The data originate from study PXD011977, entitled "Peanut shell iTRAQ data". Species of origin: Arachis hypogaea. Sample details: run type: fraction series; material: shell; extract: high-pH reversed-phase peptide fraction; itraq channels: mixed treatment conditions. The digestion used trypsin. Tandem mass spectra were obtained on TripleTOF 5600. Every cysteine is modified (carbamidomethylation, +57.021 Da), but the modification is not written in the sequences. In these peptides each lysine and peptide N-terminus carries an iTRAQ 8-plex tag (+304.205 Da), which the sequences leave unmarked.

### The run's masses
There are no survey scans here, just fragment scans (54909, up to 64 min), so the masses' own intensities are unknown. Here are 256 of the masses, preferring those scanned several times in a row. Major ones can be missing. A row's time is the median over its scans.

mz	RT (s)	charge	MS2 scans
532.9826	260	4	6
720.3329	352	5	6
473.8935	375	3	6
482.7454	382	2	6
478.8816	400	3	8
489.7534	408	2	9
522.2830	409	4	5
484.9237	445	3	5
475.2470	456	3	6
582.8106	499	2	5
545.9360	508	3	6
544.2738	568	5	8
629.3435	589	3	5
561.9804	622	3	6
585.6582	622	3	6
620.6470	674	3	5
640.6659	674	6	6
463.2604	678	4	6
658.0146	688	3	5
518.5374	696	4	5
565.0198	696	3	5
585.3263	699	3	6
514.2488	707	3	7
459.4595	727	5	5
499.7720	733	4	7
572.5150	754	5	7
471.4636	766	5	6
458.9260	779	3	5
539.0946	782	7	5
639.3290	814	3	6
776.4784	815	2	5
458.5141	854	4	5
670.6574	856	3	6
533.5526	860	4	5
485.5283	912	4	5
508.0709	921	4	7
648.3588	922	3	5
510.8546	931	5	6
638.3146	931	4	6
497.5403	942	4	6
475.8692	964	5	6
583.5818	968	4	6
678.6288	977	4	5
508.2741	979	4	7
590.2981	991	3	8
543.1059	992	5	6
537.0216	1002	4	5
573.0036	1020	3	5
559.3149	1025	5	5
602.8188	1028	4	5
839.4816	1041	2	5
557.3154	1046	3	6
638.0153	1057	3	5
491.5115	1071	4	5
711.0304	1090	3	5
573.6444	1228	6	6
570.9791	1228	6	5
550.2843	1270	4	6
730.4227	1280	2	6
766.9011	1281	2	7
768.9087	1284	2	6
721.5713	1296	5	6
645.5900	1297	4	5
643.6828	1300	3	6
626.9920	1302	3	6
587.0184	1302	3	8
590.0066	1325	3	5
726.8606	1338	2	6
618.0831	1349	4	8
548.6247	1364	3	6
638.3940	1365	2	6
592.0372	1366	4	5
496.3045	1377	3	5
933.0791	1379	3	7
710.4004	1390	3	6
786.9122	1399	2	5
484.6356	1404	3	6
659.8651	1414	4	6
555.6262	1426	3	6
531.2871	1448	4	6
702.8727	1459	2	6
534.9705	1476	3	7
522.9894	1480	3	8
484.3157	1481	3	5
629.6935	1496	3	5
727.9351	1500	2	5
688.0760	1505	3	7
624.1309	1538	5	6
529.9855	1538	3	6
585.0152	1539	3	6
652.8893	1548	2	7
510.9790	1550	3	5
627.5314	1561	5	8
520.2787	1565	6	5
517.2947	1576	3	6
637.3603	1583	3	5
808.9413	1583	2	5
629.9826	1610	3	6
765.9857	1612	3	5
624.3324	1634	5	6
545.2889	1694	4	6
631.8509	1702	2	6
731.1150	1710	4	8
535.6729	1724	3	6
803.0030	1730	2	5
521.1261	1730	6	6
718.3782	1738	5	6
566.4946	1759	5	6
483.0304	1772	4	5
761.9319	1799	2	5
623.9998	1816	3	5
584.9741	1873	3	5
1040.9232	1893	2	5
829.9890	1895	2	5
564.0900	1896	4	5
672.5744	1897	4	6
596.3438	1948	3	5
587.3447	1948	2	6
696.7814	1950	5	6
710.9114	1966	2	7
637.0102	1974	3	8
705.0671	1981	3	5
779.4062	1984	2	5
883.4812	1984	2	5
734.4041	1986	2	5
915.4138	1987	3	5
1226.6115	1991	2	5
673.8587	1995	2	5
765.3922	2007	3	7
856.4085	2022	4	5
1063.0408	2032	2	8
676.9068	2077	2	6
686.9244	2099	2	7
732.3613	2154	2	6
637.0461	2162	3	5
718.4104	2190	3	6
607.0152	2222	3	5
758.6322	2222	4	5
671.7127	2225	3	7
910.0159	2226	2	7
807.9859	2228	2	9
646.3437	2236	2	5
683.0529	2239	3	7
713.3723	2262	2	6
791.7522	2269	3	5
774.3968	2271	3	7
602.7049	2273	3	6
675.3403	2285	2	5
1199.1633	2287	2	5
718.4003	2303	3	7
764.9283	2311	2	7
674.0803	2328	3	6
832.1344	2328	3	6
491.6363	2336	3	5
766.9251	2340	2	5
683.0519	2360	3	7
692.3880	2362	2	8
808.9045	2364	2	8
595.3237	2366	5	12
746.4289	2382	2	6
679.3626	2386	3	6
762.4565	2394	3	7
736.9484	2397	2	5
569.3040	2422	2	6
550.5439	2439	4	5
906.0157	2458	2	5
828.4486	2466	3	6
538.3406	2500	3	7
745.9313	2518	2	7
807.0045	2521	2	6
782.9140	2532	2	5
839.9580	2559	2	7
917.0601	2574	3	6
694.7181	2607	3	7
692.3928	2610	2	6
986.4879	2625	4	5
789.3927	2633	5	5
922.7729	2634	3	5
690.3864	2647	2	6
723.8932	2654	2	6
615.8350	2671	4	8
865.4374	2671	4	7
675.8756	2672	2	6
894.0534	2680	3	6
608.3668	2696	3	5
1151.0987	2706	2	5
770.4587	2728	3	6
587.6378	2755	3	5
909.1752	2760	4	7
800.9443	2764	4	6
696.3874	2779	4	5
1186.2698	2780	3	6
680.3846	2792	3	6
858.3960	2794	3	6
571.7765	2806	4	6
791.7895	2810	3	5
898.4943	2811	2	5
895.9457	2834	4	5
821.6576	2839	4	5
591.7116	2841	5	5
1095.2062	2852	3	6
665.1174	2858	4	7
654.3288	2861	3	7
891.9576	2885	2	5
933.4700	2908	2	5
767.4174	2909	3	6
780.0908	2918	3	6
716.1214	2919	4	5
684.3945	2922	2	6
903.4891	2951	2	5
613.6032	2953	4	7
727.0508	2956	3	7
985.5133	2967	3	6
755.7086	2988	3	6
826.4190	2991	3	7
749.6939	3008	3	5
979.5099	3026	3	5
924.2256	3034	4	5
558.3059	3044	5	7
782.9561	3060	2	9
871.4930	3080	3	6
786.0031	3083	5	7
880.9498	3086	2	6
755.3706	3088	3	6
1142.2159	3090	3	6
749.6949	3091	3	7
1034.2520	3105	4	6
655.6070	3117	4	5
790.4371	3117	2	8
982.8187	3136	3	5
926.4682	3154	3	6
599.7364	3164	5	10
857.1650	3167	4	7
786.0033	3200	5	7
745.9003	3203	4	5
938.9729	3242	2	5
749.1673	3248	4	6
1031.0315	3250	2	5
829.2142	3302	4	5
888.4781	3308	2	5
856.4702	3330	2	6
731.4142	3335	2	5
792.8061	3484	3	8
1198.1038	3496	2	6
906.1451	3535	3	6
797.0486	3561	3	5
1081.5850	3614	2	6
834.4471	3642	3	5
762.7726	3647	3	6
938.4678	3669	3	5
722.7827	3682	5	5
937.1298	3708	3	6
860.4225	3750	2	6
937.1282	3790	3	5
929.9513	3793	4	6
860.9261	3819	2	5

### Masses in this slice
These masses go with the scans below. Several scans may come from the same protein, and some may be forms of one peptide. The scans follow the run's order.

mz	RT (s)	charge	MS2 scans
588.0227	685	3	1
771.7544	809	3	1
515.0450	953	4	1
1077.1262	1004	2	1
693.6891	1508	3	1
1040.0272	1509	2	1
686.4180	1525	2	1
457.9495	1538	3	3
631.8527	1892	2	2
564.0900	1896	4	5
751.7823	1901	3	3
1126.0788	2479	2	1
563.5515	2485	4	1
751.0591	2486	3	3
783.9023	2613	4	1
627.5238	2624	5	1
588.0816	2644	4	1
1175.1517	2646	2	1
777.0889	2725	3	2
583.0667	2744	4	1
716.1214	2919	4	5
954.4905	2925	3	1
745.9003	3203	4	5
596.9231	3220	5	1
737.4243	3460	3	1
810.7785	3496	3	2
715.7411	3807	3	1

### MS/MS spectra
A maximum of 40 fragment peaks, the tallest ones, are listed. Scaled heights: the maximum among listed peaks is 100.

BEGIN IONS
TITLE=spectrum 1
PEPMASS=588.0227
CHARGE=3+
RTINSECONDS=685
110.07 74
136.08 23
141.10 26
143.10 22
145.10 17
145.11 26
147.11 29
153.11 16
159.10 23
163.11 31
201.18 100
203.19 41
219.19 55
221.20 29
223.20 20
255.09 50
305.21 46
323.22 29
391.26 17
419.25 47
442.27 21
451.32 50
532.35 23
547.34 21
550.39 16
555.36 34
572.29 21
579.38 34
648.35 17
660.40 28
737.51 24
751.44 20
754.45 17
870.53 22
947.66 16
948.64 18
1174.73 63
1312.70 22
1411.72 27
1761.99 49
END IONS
Rank 1: HIIIATGSDVK (very high)
Source protein: Dihydrolipoyl dehydrogenase (Ahy_B01g055422, A0A445AW73)
Peak labels:
451.32  y_1
550.39  y_2
442.27  b_1
555.36  b_2
391.26  b_4 2+
110.07  immonium H

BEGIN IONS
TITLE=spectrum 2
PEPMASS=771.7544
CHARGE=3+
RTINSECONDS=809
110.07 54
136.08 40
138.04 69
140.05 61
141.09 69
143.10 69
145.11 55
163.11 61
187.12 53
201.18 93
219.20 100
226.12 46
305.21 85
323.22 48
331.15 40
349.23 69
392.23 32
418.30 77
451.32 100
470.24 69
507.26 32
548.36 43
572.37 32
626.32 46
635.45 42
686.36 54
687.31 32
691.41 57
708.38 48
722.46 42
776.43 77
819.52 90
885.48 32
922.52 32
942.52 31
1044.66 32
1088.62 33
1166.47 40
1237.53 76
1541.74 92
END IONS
Rank 1: none found

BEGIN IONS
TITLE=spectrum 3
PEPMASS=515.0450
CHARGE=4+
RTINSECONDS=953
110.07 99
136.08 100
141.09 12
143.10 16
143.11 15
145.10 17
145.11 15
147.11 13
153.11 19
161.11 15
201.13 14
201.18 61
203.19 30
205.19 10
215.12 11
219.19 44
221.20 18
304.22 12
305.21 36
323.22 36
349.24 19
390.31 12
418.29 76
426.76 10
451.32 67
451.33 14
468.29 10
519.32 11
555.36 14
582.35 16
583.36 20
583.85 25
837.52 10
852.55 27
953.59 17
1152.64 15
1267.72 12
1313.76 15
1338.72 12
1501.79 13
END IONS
Rank 1: LYIEESINPSVGK (low)
Source protein: Btz domain-containing protein (Ahy_A07g037368, A0A445CIL1), if the peptide is right
Peak labels:
451.32  y_1
418.29  b_1
1152.64  b_7
390.31  a_1
136.08  immonium Y
305.21  cleaved tag

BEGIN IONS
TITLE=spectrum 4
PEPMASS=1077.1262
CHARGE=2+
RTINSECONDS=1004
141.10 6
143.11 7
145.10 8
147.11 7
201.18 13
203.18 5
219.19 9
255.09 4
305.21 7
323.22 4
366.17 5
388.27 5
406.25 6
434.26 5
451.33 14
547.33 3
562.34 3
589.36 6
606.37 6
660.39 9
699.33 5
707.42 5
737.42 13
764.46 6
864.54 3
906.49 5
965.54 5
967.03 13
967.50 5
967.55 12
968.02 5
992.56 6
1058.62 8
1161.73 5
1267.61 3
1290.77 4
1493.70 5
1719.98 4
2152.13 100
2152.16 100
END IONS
Rank 1: TTVTGVEMFKK (high)
Source protein: Elongation factor Tu (Ahy_B06g080075, A0A444YGW9)
Peak labels:
451.33  y_1
1161.73  y_4
1290.77  y_5
406.25  b_1
606.37  b_3
707.42  b_4
992.56  b_7
305.21  cleaved tag

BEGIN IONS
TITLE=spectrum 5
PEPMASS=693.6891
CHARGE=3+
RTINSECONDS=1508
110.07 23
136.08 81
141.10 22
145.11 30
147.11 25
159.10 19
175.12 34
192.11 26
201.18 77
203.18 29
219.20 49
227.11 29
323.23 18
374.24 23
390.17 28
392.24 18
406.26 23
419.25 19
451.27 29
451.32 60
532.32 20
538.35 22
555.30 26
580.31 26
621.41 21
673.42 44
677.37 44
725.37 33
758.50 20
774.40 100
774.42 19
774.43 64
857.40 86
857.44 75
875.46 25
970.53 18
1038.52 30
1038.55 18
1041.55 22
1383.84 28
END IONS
Rank 1: SYSTNLAYTPPEYLR (very high)
Source protein: non-specific serine/threonine protein kinase (Ahy_A08g037723, A0A445BRR0)
Peak labels:
175.12  y_1
451.27  y_3
580.31  y_4
677.37  y_5
774.42  y_6
875.46  y_7
1038.52  y_8
392.24  b_1
555.30  b_2
857.44  b_5
970.53  b_6
1041.55  b_7
725.37  b_4-H2O
136.08  immonium Y

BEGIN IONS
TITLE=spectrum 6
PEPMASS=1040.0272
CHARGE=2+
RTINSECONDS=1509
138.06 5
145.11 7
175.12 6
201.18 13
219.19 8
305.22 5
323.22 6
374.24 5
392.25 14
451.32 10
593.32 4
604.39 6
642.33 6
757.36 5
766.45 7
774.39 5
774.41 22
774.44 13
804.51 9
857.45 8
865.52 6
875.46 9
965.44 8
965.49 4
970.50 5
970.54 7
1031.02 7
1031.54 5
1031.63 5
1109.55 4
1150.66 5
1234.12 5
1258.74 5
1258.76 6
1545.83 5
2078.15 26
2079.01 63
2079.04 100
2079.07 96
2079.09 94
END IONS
The same neutral mass as scan 5, at another charge and at about the same time. Shared peaks include scan 5's b_1, y_1, y_6 and y_7.
Rank 1: SYSTNLAYTPPEYLR (high)
Source protein: non-specific serine/threonine protein kinase (Ahy_A08g037723, A0A445BRR0)
Peak labels:
175.12  y_1
774.41  y_6
875.46  y_7
1109.55  y_9
392.25  b_1
970.50  b_6
857.45  y_7-H2O
1031.02  precursor-H2O 2+
1031.54  precursor-NH3 2+
2079.07  precursor

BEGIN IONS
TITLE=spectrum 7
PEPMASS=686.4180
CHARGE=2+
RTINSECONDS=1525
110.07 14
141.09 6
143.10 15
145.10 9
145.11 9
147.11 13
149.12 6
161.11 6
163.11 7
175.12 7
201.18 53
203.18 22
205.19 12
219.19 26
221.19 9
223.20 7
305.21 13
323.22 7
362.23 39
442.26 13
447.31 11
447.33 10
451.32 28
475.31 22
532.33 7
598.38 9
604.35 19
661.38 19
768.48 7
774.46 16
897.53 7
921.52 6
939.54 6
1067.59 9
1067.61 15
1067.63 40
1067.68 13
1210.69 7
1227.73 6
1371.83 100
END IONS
Rank 1: GIEGLFK (very high)
Source protein: Dihydrolipoyl dehydrogenase (Ahy_B01g055422, A0A445AW73)
Peak labels:
451.32  y_1
598.38  y_2
768.48  y_4
897.53  y_5
362.23  b_1
475.31  b_2
604.35  b_3
661.38  b_4
774.46  b_5
921.52  b_6
447.33  a_2
1371.83  precursor
305.21  cleaved tag

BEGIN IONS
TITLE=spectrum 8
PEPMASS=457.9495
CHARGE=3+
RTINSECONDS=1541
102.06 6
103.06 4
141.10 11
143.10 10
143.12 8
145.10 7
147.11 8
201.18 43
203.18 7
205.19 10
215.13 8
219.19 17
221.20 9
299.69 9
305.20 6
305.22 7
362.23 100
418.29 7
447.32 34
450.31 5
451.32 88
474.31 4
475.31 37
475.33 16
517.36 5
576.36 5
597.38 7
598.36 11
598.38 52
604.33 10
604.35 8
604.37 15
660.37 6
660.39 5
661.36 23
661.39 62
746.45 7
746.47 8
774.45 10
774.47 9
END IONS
Same neutral mass as scan 7, in a different charge state and at about the same time. The peaks in common include scan 7's b_1, b_2, b_3, b_4, b_5, y_1 and y_2.
Rank 1: GIEGLFK (very high)
Source protein: Dihydrolipoyl dehydrogenase (Ahy_B01g055422, A0A445AW73)
Peak labels:
451.32  y_1
598.38  y_2
299.69  y_2 2+
362.23  b_1
475.31  b_2
604.35  b_3
661.39  b_4
774.47  b_5
447.32  a_2
576.36  a_3
746.47  a_5
102.06  immonium E

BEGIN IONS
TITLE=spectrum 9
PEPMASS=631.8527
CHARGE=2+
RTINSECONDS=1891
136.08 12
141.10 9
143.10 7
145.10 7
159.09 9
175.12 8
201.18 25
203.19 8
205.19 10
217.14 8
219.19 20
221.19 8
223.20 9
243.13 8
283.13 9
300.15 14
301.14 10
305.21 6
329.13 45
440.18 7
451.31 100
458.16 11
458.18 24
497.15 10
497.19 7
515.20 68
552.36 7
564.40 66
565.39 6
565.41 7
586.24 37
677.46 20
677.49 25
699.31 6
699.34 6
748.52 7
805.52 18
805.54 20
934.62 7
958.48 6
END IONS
Rank 1: none found

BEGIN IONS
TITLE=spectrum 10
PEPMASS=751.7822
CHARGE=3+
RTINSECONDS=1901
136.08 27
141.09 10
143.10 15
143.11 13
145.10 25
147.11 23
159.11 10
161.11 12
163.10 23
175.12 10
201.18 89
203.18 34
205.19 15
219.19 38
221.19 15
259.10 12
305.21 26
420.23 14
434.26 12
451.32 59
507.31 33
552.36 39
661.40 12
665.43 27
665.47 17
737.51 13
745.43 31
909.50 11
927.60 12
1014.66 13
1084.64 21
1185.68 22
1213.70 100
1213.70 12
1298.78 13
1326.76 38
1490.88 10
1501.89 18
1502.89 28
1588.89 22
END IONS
Rank 1: KFEAEIYVLTK (very high)
Source protein: Elongation factor Tu (Ahy_B06g080075, A0A444YGW9)
Peak labels:
451.32  y_1
552.36  y_2
737.51  b_1
507.31  b_3 2+
1084.64  b_4
1213.70  b_5
1326.76  b_6
745.43  b_7 2+
1588.89  b_8
136.08  immonium Y
305.21  cleaved tag

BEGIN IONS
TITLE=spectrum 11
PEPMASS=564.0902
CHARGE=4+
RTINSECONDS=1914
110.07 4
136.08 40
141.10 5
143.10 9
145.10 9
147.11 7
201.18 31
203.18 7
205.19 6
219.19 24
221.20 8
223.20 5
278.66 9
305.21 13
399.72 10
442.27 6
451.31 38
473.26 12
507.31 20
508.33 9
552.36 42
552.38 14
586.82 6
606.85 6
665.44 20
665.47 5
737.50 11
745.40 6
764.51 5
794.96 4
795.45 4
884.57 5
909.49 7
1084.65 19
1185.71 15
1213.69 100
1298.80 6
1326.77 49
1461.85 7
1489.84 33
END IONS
Same neutral mass as scan 10, at another charge and at about the same time. Shared peaks include scan 10's b_1, b_3 2+, b_4, b_5, b_6, y_1 and y_2.
Rank 1: KFEAEIYVLTK (very high)
Source protein: Elongation factor Tu (Ahy_B06g080075, A0A444YGW9)
Peak labels:
451.31  y_1
552.36  y_2
665.44  y_3
764.51  y_4
737.50  b_1
884.57  b_2
507.31  b_3 2+
1084.65  b_4
1213.69  b_5
1326.77  b_6
1489.84  b_7
794.96  b_8 2+
136.08  immonium Y
305.21  cleaved tag

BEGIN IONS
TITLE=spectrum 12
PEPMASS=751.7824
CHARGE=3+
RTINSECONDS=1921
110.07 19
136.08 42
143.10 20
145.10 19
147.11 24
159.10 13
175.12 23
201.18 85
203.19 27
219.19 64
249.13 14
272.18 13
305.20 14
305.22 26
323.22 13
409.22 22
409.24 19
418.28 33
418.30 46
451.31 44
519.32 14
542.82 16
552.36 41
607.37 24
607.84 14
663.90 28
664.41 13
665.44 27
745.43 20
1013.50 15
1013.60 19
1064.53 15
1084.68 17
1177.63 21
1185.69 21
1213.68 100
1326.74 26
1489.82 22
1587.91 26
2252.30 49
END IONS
The same precursor as scan 10 and at about the same time. Recurring here: that scan's b_5, b_7 2+, y_1 and y_2.
Rank 1: KFEAEIYVLTK (very high)
Source protein: Elongation factor Tu (Ahy_B06g080075, A0A444YGW9)
Peak labels:
451.31  y_1
552.36  y_2
665.44  y_3
1013.60  b_3
1084.68  b_4
542.82  b_4 2+
1213.68  b_5
663.90  b_6 2+
1489.82  b_7
745.43  b_7 2+
136.08  immonium Y

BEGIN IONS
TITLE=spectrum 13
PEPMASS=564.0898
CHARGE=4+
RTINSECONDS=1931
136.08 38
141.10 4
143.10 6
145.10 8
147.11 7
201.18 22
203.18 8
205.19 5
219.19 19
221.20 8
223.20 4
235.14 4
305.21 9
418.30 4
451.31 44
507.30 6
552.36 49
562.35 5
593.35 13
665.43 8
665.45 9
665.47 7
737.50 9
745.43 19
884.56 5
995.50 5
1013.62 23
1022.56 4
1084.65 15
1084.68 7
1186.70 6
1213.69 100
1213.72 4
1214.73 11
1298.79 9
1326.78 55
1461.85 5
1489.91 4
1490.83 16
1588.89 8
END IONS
Same precursor as scan 11 and at about the same time. Shared peaks include scan 11's b_1, b_2, b_4, b_5, b_6, y_1, y_2 and y_3.
Rank 1: KFEAEIYVLTK (very high)
Source protein: Elongation factor Tu (Ahy_B06g080075, A0A444YGW9)
Peak labels:
451.31  y_1
552.36  y_2
665.45  y_3
737.50  b_1
884.56  b_2
1013.62  b_3
1084.65  b_4
1213.69  b_5
1326.78  b_6
745.43  b_7 2+
1588.89  b_8
136.08  immonium Y
305.21  cleaved tag

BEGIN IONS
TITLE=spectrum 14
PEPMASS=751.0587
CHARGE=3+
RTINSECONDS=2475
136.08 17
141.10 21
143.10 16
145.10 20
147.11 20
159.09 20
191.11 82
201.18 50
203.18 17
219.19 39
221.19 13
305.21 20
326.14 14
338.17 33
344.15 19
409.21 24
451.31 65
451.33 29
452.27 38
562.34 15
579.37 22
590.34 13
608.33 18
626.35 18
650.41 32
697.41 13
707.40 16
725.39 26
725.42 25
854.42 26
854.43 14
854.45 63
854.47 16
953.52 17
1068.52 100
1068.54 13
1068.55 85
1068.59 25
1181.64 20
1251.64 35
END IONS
Rank 1: FSSVEVDLAAM[Oxidation]MAQK (low); alternatively FSSVEVDLAAMM[Oxidation]AQK (low)
The fragments leave the site open.
Source protein: Dihydrolipoyl dehydrogenase (Ahy_B01g055422, A0A445AW73)
Peak labels (first sequence):
579.37  y_2
650.41  y_3
452.27  b_1
626.35  b_3
725.42  b_4
854.45  b_5
953.52  b_6
1068.55  b_7
1181.64  b_8
608.33  b_3-H2O
707.40  b_4-H2O
697.41  a_4
305.21  cleaved tag

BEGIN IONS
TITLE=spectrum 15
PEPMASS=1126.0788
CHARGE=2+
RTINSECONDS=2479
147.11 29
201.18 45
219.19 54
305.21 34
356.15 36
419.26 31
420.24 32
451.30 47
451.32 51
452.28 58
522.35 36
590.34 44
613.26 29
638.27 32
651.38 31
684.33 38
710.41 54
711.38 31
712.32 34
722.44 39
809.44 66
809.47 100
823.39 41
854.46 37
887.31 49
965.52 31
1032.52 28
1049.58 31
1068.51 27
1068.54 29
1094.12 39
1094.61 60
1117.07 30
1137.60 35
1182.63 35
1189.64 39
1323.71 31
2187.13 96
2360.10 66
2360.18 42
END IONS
Rank 1: FSSVEVDLAAMM[Oxidation]AQK (low); alternatively FSSVEVDLAAM[Oxidation]MAQK (very low)
The fragments leave the site open.
Source protein: Dihydrolipoyl dehydrogenase (Ahy_B01g055422, A0A445AW73)
Peak labels (first sequence):
451.32  y_1
452.28  b_1
854.46  b_5
1068.54  b_7
1323.71  b_10
1117.07  precursor-H2O 2+
305.21  cleaved tag

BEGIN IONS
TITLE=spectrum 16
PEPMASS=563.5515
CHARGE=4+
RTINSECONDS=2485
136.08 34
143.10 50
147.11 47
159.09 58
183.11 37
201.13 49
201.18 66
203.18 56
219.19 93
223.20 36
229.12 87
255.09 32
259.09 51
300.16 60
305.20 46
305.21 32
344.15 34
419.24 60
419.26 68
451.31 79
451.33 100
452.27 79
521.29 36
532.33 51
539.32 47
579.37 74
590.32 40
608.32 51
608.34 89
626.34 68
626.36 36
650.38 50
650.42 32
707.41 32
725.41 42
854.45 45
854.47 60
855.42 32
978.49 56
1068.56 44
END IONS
Rank 1: FSSVEVDLAAMM[Oxidation]AQK (moderate); alternatively FSSVEVDLAAM[Oxidation]MAQK (very low)
The fragments leave the site open.
Source protein: Dihydrolipoyl dehydrogenase (Ahy_B01g055422, A0A445AW73)
Peak labels (first sequence):
451.31  y_1
579.37  y_2
650.42  y_3
452.27  b_1
539.32  b_2
626.34  b_3
725.41  b_4
854.45  b_5
1068.56  b_7
521.29  b_2-H2O
608.34  b_3-H2O
707.41  b_4-H2O

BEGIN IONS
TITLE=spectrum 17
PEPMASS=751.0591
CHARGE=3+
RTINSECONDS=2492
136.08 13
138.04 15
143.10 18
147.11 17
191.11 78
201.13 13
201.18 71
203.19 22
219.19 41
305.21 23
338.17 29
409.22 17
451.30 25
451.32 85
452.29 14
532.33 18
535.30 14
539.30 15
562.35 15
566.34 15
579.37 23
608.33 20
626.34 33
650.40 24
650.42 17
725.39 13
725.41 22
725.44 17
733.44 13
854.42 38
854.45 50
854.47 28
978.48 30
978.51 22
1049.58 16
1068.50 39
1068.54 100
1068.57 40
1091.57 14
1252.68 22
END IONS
Rank 1: FSSVEVDLAAM[Oxidation]MAQK (low); alternatively FSSVEVDLAAMM[Oxidation]AQK (low)
The fragments leave the site open.
Source protein: Dihydrolipoyl dehydrogenase (Ahy_B01g055422, A0A445AW73)
Peak labels (first sequence):
451.32  y_1
579.37  y_2
650.42  y_3
452.29  b_1
539.30  b_2
626.34  b_3
725.41  b_4
854.45  b_5
1068.54  b_7
1252.68  b_9
562.35  y_2-NH3
608.33  b_3-H2O

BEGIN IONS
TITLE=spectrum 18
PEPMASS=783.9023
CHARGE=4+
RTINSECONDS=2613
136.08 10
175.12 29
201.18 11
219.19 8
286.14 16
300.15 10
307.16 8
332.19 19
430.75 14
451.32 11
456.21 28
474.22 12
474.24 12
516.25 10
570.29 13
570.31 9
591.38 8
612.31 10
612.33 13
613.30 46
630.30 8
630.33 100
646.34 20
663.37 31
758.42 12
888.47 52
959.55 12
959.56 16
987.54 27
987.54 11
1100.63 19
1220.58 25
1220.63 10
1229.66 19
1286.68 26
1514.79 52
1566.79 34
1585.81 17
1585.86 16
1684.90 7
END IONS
Rank 1: SRDPQVLEGLDAVLDVGGVYDPSRDR (high)
Source protein: Uncharacterized protein (Ahy_B10g106331, A0A444XAI2)
Peak labels:
175.12  y_1
630.33  y_5
1220.58  y_11
663.37  b_3
332.19  b_3 2+
888.47  b_5
987.54  b_6
1100.63  b_7
1229.66  b_8
1286.68  b_9
1514.79  b_11
1585.86  b_12
1684.90  b_13
516.25  y_4-NH3
612.33  y_5-H2O
613.30  y_5-NH3
307.16  y_5-NH3 2+
646.34  b_3-NH3
959.55  a_6
1566.79  precursor 2+
286.14  int(GLD)
300.15  int(LEG)
456.21  int(DPSR)
136.08  immonium Y

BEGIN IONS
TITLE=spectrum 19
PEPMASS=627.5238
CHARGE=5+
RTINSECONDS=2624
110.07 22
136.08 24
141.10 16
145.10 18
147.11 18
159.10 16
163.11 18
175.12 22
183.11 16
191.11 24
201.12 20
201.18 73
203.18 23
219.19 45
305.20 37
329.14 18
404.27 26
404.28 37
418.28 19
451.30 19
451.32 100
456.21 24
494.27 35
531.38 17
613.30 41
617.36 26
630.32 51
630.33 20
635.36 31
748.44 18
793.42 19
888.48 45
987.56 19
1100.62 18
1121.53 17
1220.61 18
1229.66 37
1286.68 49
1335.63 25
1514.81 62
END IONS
Rank 1: SRDPQVLEGLDAVLDVGGVYDPSRDR isolated at M+1 (high)
Source protein: Uncharacterized protein (Ahy_B10g106331, A0A444XAI2)
Peak labels:
175.12  y_1
630.33  y_5
1121.53  y_10
1220.61  y_11
1335.63  y_12
888.48  b_5
987.56  b_6
494.27  b_6 2+
1100.62  b_7
1229.66  b_8
1286.68  b_9
1514.81  b_11
793.42  b_12 2+
613.30  y_5-NH3
329.14  int(DVGG)
136.08  immonium Y

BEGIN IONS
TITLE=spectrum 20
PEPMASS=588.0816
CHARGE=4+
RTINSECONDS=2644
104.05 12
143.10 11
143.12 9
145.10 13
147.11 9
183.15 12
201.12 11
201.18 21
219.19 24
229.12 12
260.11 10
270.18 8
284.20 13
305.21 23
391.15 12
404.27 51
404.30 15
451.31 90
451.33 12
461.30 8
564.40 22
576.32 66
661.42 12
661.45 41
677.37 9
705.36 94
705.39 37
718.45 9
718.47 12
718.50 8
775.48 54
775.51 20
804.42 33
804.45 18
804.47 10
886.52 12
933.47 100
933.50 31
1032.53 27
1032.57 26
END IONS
Rank 1: VGDEVEVLGLMQGGPLK (very high)
Source protein: Elongation factor Tu (Ahy_B06g080075, A0A444YGW9)
Peak labels:
451.31  y_1
564.40  y_2
661.45  y_3
718.47  y_4
775.51  y_5
404.27  b_1
461.30  b_2
576.32  b_3
705.36  b_4
804.45  b_5
933.47  b_6
1032.57  b_7
886.52  y_6-NH3
677.37  a_4
260.11  int(MQ)
104.05  immonium M
305.21  cleaved tag

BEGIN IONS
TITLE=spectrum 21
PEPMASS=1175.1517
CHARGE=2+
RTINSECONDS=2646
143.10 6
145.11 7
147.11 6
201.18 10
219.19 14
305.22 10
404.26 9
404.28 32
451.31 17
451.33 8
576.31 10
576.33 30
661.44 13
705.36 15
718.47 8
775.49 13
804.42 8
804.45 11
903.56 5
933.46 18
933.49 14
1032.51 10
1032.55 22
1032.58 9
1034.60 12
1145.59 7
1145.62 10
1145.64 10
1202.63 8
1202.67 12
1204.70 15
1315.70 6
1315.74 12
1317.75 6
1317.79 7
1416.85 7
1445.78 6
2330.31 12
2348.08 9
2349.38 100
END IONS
Same neutral mass as scan 20, at another charge and at about the same time. Recurring here: scan 20's b_3, b_4, b_5, b_7, y_1, y_3, y_4 and y_5.
Rank 1: VGDEVEVLGLMQGGPLK (very high)
Source protein: Elongation factor Tu (Ahy_B06g080075, A0A444YGW9)
Peak labels:
451.31  y_1
661.44  y_3
718.47  y_4
775.49  y_5
903.56  y_6
1034.60  y_7
1204.70  y_9
1317.79  y_10
1416.85  y_11
404.28  b_1
576.33  b_3
705.36  b_4
804.45  b_5
933.49  b_6
1032.55  b_7
1145.64  b_8
1202.67  b_9
1315.74  b_10

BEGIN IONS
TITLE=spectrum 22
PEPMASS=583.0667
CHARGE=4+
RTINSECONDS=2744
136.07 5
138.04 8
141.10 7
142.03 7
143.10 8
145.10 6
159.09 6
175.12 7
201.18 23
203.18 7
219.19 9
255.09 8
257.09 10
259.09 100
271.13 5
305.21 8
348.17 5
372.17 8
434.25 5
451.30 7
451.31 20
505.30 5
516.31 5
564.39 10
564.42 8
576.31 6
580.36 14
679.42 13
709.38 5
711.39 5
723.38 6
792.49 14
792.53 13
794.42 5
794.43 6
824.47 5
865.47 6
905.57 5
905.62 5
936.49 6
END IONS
Rank 1: EAAFAAAVLGDNALMEK (high)
Source protein: Uncharacterized protein (Ahy_B06g080848, A0A444YJA2)
Peak labels:
451.31  y_1
580.36  y_2
711.39  y_3
824.47  y_4
434.25  b_1
723.38  b_4
794.43  b_5
865.47  b_6
936.49  b_7

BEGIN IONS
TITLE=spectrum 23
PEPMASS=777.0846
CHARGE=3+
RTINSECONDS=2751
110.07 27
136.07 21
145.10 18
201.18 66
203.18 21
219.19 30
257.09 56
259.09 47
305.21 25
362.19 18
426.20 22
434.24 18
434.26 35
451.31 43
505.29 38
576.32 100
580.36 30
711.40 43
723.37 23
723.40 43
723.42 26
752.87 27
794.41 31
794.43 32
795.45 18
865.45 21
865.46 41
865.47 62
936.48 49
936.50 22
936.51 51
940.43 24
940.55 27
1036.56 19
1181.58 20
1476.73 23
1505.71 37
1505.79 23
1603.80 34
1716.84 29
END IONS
Same neutral mass as scan 22, in a different charge state and at about the same time. The peaks in common include that scan's b_4, b_5, b_6, y_1, y_2 and y_3.
Rank 1: EAAFAAAVLGDNALMEK (very high)
Source protein: Uncharacterized protein (Ahy_B06g080848, A0A444YJA2)
Peak labels:
451.31  y_1
580.36  y_2
711.40  y_3
434.26  b_1
505.29  b_2
576.32  b_3
723.40  b_4
794.43  b_5
865.47  b_6
936.51  b_7
1505.79  b_13
305.21  cleaved tag

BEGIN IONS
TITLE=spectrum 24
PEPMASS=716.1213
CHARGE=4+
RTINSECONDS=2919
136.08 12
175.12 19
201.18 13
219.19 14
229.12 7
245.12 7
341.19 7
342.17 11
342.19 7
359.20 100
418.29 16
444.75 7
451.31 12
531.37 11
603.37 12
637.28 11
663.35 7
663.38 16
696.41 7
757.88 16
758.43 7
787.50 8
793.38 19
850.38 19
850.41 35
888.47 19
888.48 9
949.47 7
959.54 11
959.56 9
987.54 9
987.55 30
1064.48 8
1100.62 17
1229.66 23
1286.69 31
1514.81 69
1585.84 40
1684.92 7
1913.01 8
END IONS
Relative to scan 18, the neutral mass is about 271.12 Da lighter. Recurring here: that scan's b_6, b_7, b_8, b_9, b_11, b_12, b_13 and y_1. Shifted by that mass: that scan's y_5 to 359.20 (y_3 here), y_11 to 949.47 (y_9 here).
Rank 1: SRDPQVLEGLDAVLDVGGVYDPSR (very high)
Source protein: Uncharacterized protein (Ahy_B10g106331, A0A444XAI2)
Peak labels:
175.12  y_1
359.20  y_3
637.28  y_5
793.38  y_7
850.41  y_8
949.47  y_9
1064.48  y_10
663.38  b_3
888.48  b_5
987.55  b_6
1100.62  b_7
1229.66  b_8
1286.69  b_9
1514.81  b_11
1585.84  b_12
1684.92  b_13
1913.01  b_15
245.12  y_2-NH3
341.19  y_3-H2O
342.17  y_3-NH3
229.12  int(LD)
136.08  immonium Y

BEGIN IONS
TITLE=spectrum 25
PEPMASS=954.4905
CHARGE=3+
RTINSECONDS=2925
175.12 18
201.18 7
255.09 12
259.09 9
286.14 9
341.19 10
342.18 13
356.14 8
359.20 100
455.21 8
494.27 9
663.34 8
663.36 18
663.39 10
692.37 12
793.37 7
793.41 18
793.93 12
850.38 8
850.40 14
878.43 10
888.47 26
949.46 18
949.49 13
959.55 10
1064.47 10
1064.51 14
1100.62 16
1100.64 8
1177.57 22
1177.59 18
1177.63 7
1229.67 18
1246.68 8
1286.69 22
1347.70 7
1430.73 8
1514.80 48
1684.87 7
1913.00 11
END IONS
Same neutral mass as scan 24, at another charge and at about the same time. Recurring here: that scan's b_11, b_15, y_1, y_3, y_7, y_8, y_9 and y_10.
Rank 1: SRDPQVLEGLDAVLDVGGVYDPSR (very high)
Source protein: Uncharacterized protein (Ahy_B10g106331, A0A444XAI2)
Peak labels:
175.12  y_1
359.20  y_3
793.37  y_7
850.40  y_8
949.46  y_9
1064.51  y_10
1177.59  y_11
1347.70  y_13
663.36  b_3
888.47  b_5
494.27  b_6 2+
1100.64  b_7
1229.67  b_8
1286.69  b_9
1514.80  b_11
793.41  b_12 2+
1913.00  b_15
341.19  y_3-H2O
342.18  y_3-NH3

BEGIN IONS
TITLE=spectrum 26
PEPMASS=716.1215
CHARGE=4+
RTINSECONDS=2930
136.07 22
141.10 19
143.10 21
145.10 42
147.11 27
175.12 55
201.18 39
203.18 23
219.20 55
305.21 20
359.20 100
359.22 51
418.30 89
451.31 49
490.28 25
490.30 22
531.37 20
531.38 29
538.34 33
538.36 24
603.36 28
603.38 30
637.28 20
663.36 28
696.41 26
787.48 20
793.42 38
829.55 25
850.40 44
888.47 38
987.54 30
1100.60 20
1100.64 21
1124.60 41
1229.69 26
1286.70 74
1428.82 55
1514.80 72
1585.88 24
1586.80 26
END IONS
The same precursor as scan 24 and at about the same time. Recurring here: that scan's b_7, b_8, b_9, b_11, y_1, y_3, y_5 and y_8.
Rank 1: SRDPQVLEGLDAVLDVGGVYDPSR (high)
Source protein: Uncharacterized protein (Ahy_B10g106331, A0A444XAI2)
Peak labels:
175.12  y_1
359.20  y_3
637.28  y_5
850.40  y_8
663.36  b_3
888.47  b_5
987.54  b_6
1100.64  b_7
1229.69  b_8
1286.70  b_9
1514.80  b_11
1585.88  b_12
793.42  b_12 2+
136.07  immonium Y
305.21  cleaved tag

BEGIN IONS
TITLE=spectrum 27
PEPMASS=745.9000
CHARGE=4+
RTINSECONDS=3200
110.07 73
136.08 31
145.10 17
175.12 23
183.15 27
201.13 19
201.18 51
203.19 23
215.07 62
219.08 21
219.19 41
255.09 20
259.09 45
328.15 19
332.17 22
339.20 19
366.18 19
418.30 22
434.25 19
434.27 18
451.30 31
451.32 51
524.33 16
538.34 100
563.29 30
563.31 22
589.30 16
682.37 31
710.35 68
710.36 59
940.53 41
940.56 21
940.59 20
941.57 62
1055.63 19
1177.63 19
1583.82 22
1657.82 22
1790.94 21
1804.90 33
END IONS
Rank 1: EEFPLQELFTHEVPLTDISK (high)
Source protein: Enoyl reductase (ER) domain-containing protein (Ahy_B03g068011, A0A445A8Q3)
Peak labels:
451.32  y_1
538.34  y_2
434.27  y_5 2+
434.25  b_1
563.29  b_2
710.36  b_3
1177.63  b_7
1804.90  b_12
1657.82  b_11-H2O
682.37  a_3
339.20  int(PLQ)
110.07  immonium H

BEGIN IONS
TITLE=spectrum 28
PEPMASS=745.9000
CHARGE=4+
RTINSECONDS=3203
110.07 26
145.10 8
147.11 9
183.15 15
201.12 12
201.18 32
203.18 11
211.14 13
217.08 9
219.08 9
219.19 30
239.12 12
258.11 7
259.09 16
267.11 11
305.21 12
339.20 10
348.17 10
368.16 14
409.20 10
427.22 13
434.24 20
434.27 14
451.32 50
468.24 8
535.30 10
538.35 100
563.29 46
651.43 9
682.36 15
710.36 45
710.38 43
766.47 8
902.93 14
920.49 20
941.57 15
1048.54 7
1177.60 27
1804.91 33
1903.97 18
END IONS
The same precursor as scan 27 and at about the same time. Shared peaks include that scan's b_2, b_3, b_12, y_1, y_2 and y_5 2+.
Rank 1: EEFPLQELFTHEVPLTDISK (very high)
Source protein: Enoyl reductase (ER) domain-containing protein (Ahy_B03g068011, A0A445A8Q3)
Peak labels:
451.32  y_1
538.35  y_2
651.43  y_3
766.47  y_4
434.27  y_5 2+
563.29  b_2
710.36  b_3
920.49  b_5
1048.54  b_6
1177.60  b_7
1804.91  b_12
1903.97  b_13
535.30  a_2
682.36  a_3
183.15  int(PL-CO)
201.12  int(IS)
211.14  int(PL)
217.08  int(TD)
258.11  int(QE)
267.11  int(HE)
368.16  int(THE)
427.22  int(PLTD)
468.24  int(PLQE)
110.07  immonium H
305.21  cleaved tag

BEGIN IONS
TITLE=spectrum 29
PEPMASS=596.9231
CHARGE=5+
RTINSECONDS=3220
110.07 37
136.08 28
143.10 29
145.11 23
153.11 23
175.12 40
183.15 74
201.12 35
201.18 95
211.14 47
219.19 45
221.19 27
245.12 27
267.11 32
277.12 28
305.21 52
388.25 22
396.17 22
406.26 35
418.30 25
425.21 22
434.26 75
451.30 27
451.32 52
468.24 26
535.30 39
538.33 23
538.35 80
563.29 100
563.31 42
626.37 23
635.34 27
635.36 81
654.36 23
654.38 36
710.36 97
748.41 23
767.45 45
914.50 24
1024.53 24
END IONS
The same neutral mass as scan 27, at another charge and at about the same time. Recurring here: that scan's b_1, b_3, y_1 and y_2.
Rank 1: EEFPLQELFTHEVPLTDISK (low)
Source protein: Enoyl reductase (ER) domain-containing protein (Ahy_B03g068011, A0A445A8Q3), if the peptide is right
Peak labels:
451.32  y_1
538.35  y_2
434.26  b_1
710.36  b_3
406.26  a_1
535.30  a_2
468.24  int(PLQE)
110.07  immonium H
305.21  cleaved tag

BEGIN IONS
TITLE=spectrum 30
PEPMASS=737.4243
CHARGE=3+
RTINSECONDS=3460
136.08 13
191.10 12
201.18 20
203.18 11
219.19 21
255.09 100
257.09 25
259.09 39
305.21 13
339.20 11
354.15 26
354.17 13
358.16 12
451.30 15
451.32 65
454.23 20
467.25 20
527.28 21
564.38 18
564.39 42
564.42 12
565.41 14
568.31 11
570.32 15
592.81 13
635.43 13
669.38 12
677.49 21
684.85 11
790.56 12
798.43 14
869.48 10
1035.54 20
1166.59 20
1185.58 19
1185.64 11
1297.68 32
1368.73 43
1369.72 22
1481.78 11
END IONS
Rank 1: VIGGTINENGCLLIK isolated at M+1 (low); alternatively AGYLSTIESIVHALK (very low)
More than one sequence is compatible with the scan.
Peak labels (first sequence):
451.32  y_1
564.39  y_2
677.49  y_3
790.56  y_4
1185.64  b_9-NH3

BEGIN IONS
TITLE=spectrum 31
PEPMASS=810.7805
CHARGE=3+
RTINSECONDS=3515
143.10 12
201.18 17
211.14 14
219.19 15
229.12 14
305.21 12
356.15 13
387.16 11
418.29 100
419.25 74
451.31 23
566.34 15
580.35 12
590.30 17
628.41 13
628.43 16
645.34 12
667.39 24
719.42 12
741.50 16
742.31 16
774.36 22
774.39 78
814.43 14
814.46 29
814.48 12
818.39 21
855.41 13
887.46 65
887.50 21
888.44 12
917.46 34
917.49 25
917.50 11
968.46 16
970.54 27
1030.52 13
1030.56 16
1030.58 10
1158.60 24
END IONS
Rank 1: IPLLQQFQQIVEVQESAR (high)
Source protein: Uncharacterized protein (Ahy_B05g079200, A0A444Z977)
Peak labels:
590.30  y_5
818.39  y_7
917.46  y_8
1030.56  y_9
1158.60  y_10
418.29  b_1
628.43  b_3

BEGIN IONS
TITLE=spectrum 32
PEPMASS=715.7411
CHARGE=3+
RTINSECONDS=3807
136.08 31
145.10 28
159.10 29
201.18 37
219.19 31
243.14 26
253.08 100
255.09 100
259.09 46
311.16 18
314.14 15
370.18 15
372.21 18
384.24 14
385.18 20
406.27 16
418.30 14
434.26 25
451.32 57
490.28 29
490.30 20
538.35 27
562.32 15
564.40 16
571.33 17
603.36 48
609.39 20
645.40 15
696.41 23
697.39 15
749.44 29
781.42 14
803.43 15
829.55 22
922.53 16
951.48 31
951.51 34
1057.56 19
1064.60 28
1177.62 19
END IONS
Rank 1: unassigned

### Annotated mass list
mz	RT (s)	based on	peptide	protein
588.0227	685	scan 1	HIIIATGSDVK	Dihydrolipoyl dehydrogenase (A0A445AW73)
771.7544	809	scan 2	unlabelled	-
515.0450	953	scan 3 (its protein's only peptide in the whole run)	LYIEESINPSVGK (uncertain)	Btz domain-containing protein (A0A445CIL1), if the peptide is right (rests on one peptide)
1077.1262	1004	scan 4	TTVTGVEMFKK	Elongation factor Tu (A0A444YGW9)
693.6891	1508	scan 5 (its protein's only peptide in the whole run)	SYSTNLAYTPPEYLR	non-specific serine/threonine protein kinase (A0A445BRR0) (rests on one peptide)
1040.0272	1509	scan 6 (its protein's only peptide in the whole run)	SYSTNLAYTPPEYLR	non-specific serine/threonine protein kinase (A0A445BRR0) (rests on one peptide)
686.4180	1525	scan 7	GIEGLFK	Dihydrolipoyl dehydrogenase (A0A445AW73)
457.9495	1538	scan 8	GIEGLFK	Dihydrolipoyl dehydrogenase (A0A445AW73)
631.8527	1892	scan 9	unlabelled	-
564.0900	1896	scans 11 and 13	KFEAEIYVLTK	Elongation factor Tu (A0A444YGW9)
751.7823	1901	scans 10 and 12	KFEAEIYVLTK	Elongation factor Tu (A0A444YGW9)
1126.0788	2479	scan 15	FSSVEVDLAAMM[Oxidation]AQK (site uncertain)	Dihydrolipoyl dehydrogenase (A0A445AW73)
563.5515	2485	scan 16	FSSVEVDLAAMM[Oxidation]AQK (site uncertain)	Dihydrolipoyl dehydrogenase (A0A445AW73)
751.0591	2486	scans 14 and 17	FSSVEVDLAAM[Oxidation]MAQK (site uncertain)	Dihydrolipoyl dehydrogenase (A0A445AW73)
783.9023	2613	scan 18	SRDPQVLEGLDAVLDVGGVYDPSRDR	Uncharacterized protein (A0A444XAI2)
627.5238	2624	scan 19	SRDPQVLEGLDAVLDVGGVYDPSRDR isolated at M+1	Uncharacterized protein (A0A444XAI2)
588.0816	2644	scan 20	VGDEVEVLGLMQGGPLK	Elongation factor Tu (A0A444YGW9)
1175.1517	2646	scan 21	VGDEVEVLGLMQGGPLK	Elongation factor Tu (A0A444YGW9)
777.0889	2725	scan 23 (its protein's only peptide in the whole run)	EAAFAAAVLGDNALMEK	Uncharacterized protein (A0A444YJA2) (rests on one peptide)
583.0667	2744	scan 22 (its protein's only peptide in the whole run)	EAAFAAAVLGDNALMEK	Uncharacterized protein (A0A444YJA2) (rests on one peptide)
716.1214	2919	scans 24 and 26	SRDPQVLEGLDAVLDVGGVYDPSR	Uncharacterized protein (A0A444XAI2)
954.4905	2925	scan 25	SRDPQVLEGLDAVLDVGGVYDPSR	Uncharacterized protein (A0A444XAI2)
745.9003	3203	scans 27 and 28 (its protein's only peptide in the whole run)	EEFPLQELFTHEVPLTDISK	Enoyl reductase (ER) domain-containing protein (A0A445A8Q3) (rests on one peptide)
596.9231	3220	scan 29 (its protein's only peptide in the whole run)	EEFPLQELFTHEVPLTDISK (uncertain)	Enoyl reductase (ER) domain-containing protein (A0A445A8Q3), if the peptide is right (rests on one peptide)
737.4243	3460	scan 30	VIGGTINENGCLLIK isolated at M+1 (only a guess)	-
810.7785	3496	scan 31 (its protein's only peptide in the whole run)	IPLLQQFQQIVEVQESAR	Uncharacterized protein (A0A444Z977) (rests on one peptide)
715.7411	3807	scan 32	unlabelled	-

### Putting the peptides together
- Scans 1, 7, 8, 14, 15, 16 and 17: 3 peptides of Dihydrolipoyl dehydrogenase (Ahy_B01g055422, A0A445AW73). These scans cover residues 116-130, 140-146 and 181-191 of its 509 residues.
- Scans 4, 10, 11, 12, 13, 20 and 21: 3 peptides of Elongation factor Tu (Ahy_B06g080075, A0A444YGW9). These scans cover residues 297-324 and 364-374 of its 454 residues.
- Scans 18, 19, 24, 25 and 26: 2 peptides of Uncharacterized protein (Ahy_B10g106331, A0A444XAI2). These scans cover residues 83-108 of its 371 residues.